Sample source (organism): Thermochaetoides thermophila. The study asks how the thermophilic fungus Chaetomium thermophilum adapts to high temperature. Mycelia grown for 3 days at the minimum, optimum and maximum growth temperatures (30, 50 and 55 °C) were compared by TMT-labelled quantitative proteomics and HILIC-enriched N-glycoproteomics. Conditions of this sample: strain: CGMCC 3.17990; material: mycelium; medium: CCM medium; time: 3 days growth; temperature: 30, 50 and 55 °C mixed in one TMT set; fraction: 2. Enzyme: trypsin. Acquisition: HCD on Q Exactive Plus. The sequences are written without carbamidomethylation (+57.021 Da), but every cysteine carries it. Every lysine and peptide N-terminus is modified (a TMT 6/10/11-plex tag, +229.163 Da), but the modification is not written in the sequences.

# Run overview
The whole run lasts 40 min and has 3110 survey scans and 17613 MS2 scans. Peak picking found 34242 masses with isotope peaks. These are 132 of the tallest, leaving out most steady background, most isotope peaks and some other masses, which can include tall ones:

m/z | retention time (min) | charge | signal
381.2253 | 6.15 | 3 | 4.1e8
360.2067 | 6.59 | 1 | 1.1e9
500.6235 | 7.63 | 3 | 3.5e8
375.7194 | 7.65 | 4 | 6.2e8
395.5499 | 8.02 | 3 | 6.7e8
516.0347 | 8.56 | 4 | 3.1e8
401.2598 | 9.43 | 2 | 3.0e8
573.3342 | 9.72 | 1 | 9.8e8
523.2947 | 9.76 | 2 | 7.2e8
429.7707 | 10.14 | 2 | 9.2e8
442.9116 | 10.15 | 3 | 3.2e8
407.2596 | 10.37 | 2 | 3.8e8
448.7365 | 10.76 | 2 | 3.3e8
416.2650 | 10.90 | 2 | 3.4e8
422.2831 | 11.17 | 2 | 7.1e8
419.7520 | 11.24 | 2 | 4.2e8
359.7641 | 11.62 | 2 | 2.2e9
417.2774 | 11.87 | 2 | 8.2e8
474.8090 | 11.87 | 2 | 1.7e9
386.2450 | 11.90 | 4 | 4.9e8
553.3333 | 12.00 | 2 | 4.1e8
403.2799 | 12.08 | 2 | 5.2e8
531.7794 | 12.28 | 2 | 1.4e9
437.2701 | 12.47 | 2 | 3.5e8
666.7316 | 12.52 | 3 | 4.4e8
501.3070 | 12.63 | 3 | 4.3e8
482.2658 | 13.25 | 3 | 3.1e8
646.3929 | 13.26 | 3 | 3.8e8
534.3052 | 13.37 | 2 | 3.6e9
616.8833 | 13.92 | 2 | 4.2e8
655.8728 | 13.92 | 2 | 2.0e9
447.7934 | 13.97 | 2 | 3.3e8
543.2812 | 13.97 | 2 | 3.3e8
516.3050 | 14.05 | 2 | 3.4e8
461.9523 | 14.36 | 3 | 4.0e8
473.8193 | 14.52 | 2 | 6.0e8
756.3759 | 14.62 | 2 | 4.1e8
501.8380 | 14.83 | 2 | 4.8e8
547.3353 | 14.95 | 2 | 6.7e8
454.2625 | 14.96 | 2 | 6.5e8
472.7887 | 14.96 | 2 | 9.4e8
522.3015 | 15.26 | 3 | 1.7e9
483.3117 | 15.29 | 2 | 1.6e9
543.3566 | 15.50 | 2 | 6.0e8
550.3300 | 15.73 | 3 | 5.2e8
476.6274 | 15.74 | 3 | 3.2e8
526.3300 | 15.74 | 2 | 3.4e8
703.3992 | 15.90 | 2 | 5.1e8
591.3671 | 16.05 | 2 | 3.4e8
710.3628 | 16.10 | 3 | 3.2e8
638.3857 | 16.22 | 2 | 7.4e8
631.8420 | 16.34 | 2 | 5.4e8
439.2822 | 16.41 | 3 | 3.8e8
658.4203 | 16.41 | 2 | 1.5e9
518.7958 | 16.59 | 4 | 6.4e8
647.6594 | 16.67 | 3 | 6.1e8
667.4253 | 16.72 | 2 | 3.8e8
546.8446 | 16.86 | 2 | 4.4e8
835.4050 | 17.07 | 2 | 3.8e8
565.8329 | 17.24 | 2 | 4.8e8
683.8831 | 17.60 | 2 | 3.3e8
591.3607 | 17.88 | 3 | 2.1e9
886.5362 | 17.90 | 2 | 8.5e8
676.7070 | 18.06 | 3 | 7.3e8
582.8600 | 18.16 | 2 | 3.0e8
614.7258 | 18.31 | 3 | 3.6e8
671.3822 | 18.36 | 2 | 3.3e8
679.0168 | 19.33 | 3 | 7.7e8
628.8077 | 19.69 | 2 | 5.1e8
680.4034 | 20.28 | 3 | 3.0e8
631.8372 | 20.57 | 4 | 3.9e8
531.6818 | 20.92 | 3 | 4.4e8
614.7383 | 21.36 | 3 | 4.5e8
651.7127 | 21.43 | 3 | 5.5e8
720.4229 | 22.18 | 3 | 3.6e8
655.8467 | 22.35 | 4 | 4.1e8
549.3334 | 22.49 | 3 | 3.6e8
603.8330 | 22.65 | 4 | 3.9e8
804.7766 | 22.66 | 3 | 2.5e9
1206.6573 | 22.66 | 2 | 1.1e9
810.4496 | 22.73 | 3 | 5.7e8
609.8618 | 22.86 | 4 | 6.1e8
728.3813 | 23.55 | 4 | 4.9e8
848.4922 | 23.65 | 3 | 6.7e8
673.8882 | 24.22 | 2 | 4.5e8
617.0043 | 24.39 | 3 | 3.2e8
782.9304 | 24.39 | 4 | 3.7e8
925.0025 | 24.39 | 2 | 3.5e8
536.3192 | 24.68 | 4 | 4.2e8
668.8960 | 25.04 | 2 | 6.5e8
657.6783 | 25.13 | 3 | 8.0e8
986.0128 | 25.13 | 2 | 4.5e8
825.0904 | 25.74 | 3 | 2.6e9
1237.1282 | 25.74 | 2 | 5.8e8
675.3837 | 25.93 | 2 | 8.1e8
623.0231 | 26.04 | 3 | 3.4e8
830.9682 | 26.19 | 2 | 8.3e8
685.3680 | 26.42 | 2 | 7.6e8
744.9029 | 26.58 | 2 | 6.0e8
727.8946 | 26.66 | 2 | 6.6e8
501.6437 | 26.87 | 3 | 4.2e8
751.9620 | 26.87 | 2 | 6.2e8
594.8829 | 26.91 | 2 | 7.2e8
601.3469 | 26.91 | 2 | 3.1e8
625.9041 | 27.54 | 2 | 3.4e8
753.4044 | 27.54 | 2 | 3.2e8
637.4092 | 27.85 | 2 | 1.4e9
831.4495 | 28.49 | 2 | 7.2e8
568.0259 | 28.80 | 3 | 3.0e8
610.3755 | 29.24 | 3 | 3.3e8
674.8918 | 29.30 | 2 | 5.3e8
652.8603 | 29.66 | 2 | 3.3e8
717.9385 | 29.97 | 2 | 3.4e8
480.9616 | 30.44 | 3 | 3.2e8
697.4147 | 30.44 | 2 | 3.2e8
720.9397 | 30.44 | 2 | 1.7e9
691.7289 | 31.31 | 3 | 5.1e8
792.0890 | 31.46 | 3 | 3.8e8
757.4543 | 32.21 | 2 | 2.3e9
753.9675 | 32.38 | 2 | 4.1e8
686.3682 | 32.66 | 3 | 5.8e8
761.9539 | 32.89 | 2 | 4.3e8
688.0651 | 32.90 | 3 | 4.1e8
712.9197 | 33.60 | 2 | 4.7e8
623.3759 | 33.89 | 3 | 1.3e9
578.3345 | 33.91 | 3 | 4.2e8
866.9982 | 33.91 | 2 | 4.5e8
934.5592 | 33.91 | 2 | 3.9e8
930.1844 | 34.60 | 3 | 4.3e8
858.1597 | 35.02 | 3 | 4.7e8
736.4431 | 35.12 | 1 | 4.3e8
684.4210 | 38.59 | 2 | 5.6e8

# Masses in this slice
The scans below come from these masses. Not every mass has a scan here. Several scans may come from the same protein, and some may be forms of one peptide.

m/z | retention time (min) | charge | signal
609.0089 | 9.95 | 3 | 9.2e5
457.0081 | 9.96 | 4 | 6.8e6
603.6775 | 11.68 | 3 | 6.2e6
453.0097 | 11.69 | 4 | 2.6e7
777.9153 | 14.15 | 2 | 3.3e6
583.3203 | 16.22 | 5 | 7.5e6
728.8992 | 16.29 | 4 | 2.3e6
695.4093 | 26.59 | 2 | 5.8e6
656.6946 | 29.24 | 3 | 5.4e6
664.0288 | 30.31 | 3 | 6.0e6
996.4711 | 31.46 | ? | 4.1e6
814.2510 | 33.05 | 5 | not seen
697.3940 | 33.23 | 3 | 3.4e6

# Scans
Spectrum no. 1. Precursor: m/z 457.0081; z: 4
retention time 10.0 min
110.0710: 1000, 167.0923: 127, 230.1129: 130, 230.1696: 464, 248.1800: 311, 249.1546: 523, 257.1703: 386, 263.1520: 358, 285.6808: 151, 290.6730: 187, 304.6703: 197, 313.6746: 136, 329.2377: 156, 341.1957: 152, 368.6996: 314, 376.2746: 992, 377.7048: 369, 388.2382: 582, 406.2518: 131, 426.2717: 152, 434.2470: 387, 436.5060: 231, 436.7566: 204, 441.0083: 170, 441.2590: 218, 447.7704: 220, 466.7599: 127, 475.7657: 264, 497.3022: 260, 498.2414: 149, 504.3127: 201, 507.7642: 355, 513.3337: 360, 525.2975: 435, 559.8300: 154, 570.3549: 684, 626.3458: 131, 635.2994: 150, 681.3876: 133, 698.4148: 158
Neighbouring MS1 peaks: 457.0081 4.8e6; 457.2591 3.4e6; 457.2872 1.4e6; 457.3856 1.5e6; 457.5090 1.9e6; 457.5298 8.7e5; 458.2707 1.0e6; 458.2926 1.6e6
Assignments: 376.2746 y1, 513.3337 y2, 257.1703 y2^2+, 570.3549 y3, 285.6808 y3^2+, 698.4148 y4, 406.2518 y5^2+, 388.2382 b2, 525.2975 b3, 263.1520 b3^2+, 626.3458 b4, 313.6746 b4^2+, 377.7048 b5^2+, 434.2470 b6^2+, 507.7642 b7^2+, 681.3876 y4-NH3, 341.1957 y4-NH3^2+, 304.6703 b4-H2O^2+, 368.6996 b5-H2O^2+, 497.3022 a3, 441.0083 parent-CH4SO^4+, 230.1129 int TQ, 110.0710 imm(H), 230.1696 whole tag, 441.2590 parent-CH4SO^4+ isotope
Possible identities:
  TGHTQLM(+15.99)LQGHK (prob. 99%)

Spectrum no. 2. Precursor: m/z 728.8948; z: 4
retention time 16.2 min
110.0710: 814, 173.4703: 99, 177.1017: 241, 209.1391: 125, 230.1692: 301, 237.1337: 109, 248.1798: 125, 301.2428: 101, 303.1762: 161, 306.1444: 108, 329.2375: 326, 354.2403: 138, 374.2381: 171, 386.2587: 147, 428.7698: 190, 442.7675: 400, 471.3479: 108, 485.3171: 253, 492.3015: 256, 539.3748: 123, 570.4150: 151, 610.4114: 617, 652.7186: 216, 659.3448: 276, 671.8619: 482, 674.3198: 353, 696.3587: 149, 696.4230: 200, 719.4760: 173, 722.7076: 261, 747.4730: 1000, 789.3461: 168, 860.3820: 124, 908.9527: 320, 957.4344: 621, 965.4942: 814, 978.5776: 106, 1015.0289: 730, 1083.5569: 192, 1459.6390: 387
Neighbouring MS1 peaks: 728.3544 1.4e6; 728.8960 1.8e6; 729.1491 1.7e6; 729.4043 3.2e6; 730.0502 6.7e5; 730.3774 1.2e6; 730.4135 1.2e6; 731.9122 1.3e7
Assignments: 303.1762 y2, 674.3198 y6, 789.3461 y7, 860.3820 y8, 957.4344 y9, 1459.6390 y13, 908.9527 y14^2+, 965.4942 y15^2+, 1015.0289 y16^2+, 1083.5569 y17^2+, 722.7076 y17^3+, 329.2375 b1, 539.3748 b3, 610.4114 b4, 747.4730 b5, 374.2381 b5^2+, 442.7675 b6^2+, 492.3015 b7^2+, 485.3171 b9^3+, 978.5776 b13^2+, 652.7186 b13^3+, 301.2428 a1, 719.4760 a5, 209.1391 int HV-CO, 237.1337 int HV, 471.3479 int IK, 570.4150 int VIK, 110.0710 imm(H), 230.1692 whole tag
Possible identities:
  VPIAHHVIKPEFEPADANGEQR (prob. 90%)

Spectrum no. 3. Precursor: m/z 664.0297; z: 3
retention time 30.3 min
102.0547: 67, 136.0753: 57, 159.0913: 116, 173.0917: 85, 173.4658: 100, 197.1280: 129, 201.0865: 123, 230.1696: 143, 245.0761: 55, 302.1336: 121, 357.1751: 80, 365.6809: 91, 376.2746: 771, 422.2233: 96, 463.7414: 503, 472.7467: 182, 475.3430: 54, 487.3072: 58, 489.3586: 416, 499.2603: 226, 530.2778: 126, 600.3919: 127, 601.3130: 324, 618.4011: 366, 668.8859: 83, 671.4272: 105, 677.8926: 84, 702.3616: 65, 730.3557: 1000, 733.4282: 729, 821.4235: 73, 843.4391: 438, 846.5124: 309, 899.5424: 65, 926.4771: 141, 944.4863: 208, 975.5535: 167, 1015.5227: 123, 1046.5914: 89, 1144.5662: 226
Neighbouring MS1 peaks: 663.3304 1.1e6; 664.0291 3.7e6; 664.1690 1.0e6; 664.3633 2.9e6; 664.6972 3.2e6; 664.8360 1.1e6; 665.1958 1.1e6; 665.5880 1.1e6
Assignments: 376.2746 y1, 489.3586 y2, 618.4011 y3, 733.4282 y4, 846.5124 y5, 975.5535 y6, 1046.5914 y7, 530.2778 b3, 601.3130 b4, 730.3557 b5, 843.4391 b6, 944.4863 b7, 1015.5227 b8, 1144.5662 b9, 600.3919 y3-H2O, 926.4771 b7-H2O, 702.3616 a5, 173.0917 int TA, 201.0865 int AE, 245.0761 int DE, 302.1336 int TAE, 102.0547 imm(E), 230.1696 whole tag
Possible identities:
  DANAELTAELDELK (prob. 99%)

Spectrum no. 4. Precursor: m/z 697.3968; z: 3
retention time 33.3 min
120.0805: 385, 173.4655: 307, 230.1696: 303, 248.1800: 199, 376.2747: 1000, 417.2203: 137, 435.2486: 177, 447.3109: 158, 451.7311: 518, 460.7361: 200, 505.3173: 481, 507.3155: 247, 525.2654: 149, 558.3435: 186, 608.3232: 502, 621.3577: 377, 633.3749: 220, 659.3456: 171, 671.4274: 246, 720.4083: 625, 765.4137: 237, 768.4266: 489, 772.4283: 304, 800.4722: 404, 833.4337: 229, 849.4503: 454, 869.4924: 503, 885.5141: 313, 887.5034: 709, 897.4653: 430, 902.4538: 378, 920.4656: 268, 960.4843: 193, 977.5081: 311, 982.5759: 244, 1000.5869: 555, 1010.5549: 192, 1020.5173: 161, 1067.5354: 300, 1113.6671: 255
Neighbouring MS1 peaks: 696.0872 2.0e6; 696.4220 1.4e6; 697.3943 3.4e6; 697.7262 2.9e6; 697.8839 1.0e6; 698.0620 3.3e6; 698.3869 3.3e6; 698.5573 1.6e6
Assignments: 376.2747 y1, 505.3173 y2, 633.3749 y3, 720.4083 y4, 849.4503 y5, 977.5081 y6, 558.3435 b3, 671.4274 b4, 800.4722 b5, 887.5034 b6, 1000.5869 b7, 1113.6671 b8, 960.4843 y6-NH3, 869.4924 b6-H2O, 982.5759 b7-H2O, 230.1696 whole tag
Possible identities:
  IQSLESLLQESQEK (prob. 99%)

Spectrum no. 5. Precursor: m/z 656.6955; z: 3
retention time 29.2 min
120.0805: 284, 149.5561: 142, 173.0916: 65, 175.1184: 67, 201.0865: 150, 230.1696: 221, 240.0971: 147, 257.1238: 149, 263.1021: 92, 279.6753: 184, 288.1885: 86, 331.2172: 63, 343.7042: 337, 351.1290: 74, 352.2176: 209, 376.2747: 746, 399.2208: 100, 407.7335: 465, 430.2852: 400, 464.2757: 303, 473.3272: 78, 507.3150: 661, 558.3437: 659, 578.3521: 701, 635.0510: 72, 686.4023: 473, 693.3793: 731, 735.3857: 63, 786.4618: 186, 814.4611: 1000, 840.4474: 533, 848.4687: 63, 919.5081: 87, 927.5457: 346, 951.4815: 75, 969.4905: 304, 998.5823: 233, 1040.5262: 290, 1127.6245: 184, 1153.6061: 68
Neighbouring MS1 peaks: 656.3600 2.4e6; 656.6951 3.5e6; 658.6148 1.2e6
Assignments: 376.2747 y1, 507.3150 y2, 578.3521 y3, 693.3793 y4, 840.4474 y5, 969.4905 y6, 1040.5262 y7, 1153.6061 y8, 331.2172 b1, 430.2852 b2, 558.3437 b3, 686.4023 b4, 814.4611 b5, 927.5457 b6, 998.5823 b7, 1127.6245 b8, 951.4815 y6-H2O, 786.4618 a5, 173.0916 int AE-CO, 201.0865 int AE, 257.1238 int QQ, 263.1021 int FD, 120.0805 imm(F), 230.1696 whole tag
Possible identities:
  TVQQQLAEFDAMK at M+1 (prob. 99%)

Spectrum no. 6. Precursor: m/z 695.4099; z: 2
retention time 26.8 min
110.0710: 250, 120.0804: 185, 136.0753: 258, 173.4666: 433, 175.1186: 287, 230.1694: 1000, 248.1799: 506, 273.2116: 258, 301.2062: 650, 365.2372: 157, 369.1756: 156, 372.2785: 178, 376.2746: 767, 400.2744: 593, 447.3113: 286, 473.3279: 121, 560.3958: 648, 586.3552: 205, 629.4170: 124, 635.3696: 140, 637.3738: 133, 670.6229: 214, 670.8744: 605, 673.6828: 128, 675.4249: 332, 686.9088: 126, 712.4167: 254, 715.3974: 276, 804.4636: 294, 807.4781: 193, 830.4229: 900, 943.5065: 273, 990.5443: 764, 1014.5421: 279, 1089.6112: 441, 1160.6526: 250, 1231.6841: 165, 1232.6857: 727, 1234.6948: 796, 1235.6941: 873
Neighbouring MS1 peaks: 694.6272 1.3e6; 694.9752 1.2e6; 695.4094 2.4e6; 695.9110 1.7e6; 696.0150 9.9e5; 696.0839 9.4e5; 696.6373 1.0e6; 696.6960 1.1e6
Assignments: 376.2746 y1, 447.3113 y2, 560.3958 y3, 675.4249 y4, 804.4636 y5, 990.5443 y6, 1089.6112 y7, 301.2062 b1, 400.2744 b2, 586.3552 b3, 715.3974 b4, 830.4229 b5, 943.5065 b6, 1014.5421 b7, 273.2116 a1, 372.2785 a2, 230.1694 whole tag
Possible identities:
  AVWEDLAK (prob. 99%)

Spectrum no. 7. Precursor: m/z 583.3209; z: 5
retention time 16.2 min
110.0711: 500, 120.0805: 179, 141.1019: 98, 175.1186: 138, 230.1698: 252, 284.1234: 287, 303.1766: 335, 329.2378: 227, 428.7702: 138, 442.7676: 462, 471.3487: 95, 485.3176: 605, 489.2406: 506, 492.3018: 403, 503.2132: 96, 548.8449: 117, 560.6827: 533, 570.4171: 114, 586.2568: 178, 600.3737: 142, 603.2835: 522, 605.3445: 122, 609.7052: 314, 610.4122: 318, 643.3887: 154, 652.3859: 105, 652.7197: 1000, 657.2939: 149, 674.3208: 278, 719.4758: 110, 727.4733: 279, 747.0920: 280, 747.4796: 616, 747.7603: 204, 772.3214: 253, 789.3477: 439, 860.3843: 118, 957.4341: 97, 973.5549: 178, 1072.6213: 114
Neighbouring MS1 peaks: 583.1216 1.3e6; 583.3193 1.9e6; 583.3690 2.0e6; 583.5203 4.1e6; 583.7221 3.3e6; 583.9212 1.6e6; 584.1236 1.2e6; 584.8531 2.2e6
Same neutral mass as scan 2, at another charge and at about the same time. Shared peaks include that scan's b7^2+, b9^3+, b13^3+, y2, y6, y7, y8 and y9.
Assignments: 175.1186 y1, 303.1766 y2, 489.2406 y4, 603.2835 y5, 674.3208 y6, 789.3477 y7, 860.3843 y8, 957.4341 y9, 329.2378 b1, 610.4122 b4, 442.7676 b6^2+, 492.3018 b7^2+, 548.8449 b8^2+, 727.4733 b9^2+, 485.3176 b9^3+, 560.6827 b11^3+, 609.7052 b12^3+, 652.7197 b13^3+, 747.0920 b16^3+, 586.2568 y5-NH3, 657.2939 y6-NH3, 772.3214 y7-NH3, 284.1234 int PAD, 471.3487 int IK, 503.2132 int PEFE, 570.4171 int VIK, 110.0711 imm(H), 120.0805 imm(F), 230.1698 whole tag
Possible identities:
  VPIAHHVIKPEFEPADANGEQR (prob. 99%)

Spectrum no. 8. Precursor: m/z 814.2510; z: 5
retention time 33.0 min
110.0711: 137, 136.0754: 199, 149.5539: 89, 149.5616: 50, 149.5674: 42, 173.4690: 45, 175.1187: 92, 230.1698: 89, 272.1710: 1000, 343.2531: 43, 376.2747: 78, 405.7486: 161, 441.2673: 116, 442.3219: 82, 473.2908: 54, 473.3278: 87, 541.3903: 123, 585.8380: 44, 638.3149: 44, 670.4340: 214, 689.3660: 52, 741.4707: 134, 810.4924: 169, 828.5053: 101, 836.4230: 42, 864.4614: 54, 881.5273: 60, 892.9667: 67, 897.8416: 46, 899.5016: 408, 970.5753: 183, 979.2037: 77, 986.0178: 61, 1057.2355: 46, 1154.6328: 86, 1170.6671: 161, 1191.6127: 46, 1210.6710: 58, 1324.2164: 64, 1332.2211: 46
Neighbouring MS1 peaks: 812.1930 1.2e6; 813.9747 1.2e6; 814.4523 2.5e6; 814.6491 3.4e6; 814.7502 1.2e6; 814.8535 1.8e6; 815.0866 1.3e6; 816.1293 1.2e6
Assignments: 175.1187 y1, 272.1710 y2, 1170.6671 y8, 585.8380 y8^2+, 897.8416 y19^3+, 343.2531 b1, 442.3219 b2, 541.3903 b3, 670.4340 b4, 741.4707 b5, 828.5053 b6, 970.5753 b8, 1324.2164 b20^2+, 810.4924 b6-H2O, 881.5273 b7-H2O, 473.2908 int DK, 689.3660 int SDKE, 899.5016 int PTLDKD, 110.0711 imm(H), 136.0754 imm(Y), 230.1698 whole tag
Possible identities:
  IVVEASAAYNEINSDKEILEHIPTLDKDPR (prob. 90%)

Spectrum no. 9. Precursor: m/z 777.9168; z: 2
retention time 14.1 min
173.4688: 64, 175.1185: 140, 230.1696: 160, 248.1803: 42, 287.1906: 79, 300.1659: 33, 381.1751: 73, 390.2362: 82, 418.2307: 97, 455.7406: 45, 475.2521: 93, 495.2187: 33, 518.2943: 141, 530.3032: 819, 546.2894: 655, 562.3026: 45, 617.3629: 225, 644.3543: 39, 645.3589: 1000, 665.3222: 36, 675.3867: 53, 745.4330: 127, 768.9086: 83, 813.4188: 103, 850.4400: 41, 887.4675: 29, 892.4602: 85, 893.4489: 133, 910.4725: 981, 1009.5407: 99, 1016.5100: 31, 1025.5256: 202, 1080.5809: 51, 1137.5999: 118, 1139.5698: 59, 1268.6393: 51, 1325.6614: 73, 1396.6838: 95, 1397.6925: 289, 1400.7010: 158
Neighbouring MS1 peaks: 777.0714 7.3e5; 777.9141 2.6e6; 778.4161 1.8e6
Assignments: 175.1185 y1, 530.3032 y6, 813.4188 y9, 910.4725 y10, 455.7406 y10^2+, 1009.5407 y11, 1080.5809 y12, 1137.5999 y13, 1268.6393 y14, 287.1906 b1, 418.2307 b2, 475.2521 b3, 546.2894 b4, 645.3589 b5, 1025.5256 b9, 1139.5698 b11, 300.1659 y3-NH3, 893.4489 y10-NH3, 390.2362 a2, 518.2943 a4, 617.3629 a5, 768.9086 parent-H2O^2+, 381.1751 int PPAN(+0.98), 495.2187 int PPAN(+0.98)GG, 230.1696 whole tag
Possible identities:
  GMGAVPPAN(+0.98)GGVAAR (prob. 99%)

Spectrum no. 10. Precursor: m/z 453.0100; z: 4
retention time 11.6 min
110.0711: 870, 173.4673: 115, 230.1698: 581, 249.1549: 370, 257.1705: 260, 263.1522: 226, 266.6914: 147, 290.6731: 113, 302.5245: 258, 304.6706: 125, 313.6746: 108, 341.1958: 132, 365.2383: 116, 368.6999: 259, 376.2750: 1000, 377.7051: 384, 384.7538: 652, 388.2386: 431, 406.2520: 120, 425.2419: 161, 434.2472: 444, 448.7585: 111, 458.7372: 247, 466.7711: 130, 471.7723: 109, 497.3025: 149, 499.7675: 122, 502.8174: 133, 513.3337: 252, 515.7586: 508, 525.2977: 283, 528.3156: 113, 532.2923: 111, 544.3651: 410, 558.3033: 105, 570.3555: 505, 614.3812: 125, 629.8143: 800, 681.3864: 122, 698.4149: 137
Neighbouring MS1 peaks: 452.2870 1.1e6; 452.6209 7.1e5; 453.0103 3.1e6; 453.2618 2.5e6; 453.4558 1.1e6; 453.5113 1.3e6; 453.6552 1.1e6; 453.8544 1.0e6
Compared with scan 1, this peptide measures about 15.99 Da lighter. Shared peaks include scan 1's b5^2+, b6^2+, y1, y2, y2^2+, y3, y4 and y5^2+. Moved by the same mass, divided by the ion's charge: that scan's b7^2+ to 499.7675.
Assignments: 376.2750 y1, 513.3337 y2, 257.1705 y2^2+, 570.3555 y3, 698.4149 y4, 406.2520 y5^2+, 471.7723 y6^2+, 528.3156 y7^2+, 388.2386 b2, 525.2977 b3, 263.1522 b3^2+, 313.6746 b4^2+, 377.7051 b5^2+, 434.2472 b6^2+, 499.7675 b7^2+, 681.3864 y4-NH3, 341.1958 y4-NH3^2+, 304.6706 b4-H2O^2+, 368.6999 b5-H2O^2+, 425.2419 b6-H2O^2+, 497.3025 a3, 110.0711 imm(H), 230.1698 whole tag
Possible identities:
  TGHTQLMLQGHK (prob. 99%)

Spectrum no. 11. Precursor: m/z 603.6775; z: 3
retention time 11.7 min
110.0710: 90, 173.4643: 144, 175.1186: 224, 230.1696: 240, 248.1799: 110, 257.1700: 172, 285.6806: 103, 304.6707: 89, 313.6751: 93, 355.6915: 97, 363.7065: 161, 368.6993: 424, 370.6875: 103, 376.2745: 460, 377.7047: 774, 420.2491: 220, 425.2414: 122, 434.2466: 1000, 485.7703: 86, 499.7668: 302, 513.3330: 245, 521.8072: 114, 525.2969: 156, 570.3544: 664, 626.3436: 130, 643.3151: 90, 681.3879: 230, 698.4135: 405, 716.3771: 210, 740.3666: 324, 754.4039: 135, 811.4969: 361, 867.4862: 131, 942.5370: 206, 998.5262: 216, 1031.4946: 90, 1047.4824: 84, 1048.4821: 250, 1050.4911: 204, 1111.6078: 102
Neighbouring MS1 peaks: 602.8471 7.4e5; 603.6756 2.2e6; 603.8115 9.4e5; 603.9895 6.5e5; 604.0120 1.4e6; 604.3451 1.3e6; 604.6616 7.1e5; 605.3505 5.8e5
The same neutral mass as scan 10, at another charge and at about the same time. The peaks in common include scan 10's b5^2+, b6^2+, b7^2+, y1, y2, y2^2+, y3 and y4.
Assignments: 376.2745 y1, 513.3330 y2, 257.1700 y2^2+, 570.3544 y3, 285.6806 y3^2+, 698.4135 y4, 811.4969 y5, 942.5370 y6, 525.2969 b3, 626.3436 b4, 313.6751 b4^2+, 754.4039 b5, 377.7047 b5^2+, 867.4862 b6, 434.2466 b6^2+, 998.5262 b7, 499.7668 b7^2+, 1111.6078 b8, 681.3879 y4-NH3, 304.6707 b4-H2O^2+, 368.6993 b5-H2O^2+, 425.2414 b6-H2O^2+, 110.0710 imm(H), 230.1696 whole tag
Possible identities:
  TGHTQLMLQGHK (prob. 99%)

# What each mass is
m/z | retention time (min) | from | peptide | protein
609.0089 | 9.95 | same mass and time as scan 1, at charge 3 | TGHTQLM(+15.99)LQGHK | Putative transcriptional repressor protein (G0SHJ3)
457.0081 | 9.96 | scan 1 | TGHTQLM(+15.99)LQGHK | Putative transcriptional repressor protein (G0SHJ3)
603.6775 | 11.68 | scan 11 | TGHTQLMLQGHK | Putative transcriptional repressor protein (G0SHJ3)
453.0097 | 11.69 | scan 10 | TGHTQLMLQGHK | Putative transcriptional repressor protein (G0SHJ3)
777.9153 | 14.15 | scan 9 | GMGAVPPAN(+0.98)GGVAAR | Putative transcriptional repressor protein (G0SHJ3)
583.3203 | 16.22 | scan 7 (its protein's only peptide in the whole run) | VPIAHHVIKPEFEPADANGEQR | Large ribosomal subunit protein mL46 (G0S6B2) (rests on one peptide)
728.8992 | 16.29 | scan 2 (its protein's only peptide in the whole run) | VPIAHHVIKPEFEPADANGEQR | Large ribosomal subunit protein mL46 (G0S6B2) (rests on one peptide)
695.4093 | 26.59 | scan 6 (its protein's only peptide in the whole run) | AVWEDLAK | U4/U6 snRNA-associated-splicing factor PRP24 (G0S9S9) (rests on one peptide)
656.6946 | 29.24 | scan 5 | TVQQQLAEFDAMK at M+1 | Kinesin-like protein (G0S663)
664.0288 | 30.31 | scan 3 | DANAELTAELDELK | Kinesin-like protein (G0S663)
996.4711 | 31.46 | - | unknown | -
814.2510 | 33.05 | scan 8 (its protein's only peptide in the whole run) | IVVEASAAYNEINSDKEILEHIPTLDKDPR | Uncharacterized protein (G0RXS0) (rests on one peptide)
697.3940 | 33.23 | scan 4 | IQSLESLLQESQEK | Kinesin-like protein (G0S663)

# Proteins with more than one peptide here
- Scans 1, 9, 10 and 11: 2 peptides of Putative transcriptional repressor protein (CTHT_0070220, G0SHJ3, Chaetomium thermophilum). These scans cover residues 9-23 and 573-584 of its 624 residues.
- Scans 3, 4 and 5: 3 peptides of Kinesin-like protein (CTHT_0034320, G0S663, Chaetomium thermophilum). These scans cover residues 522-535, 734-746 and 832-845 of its 939 residues.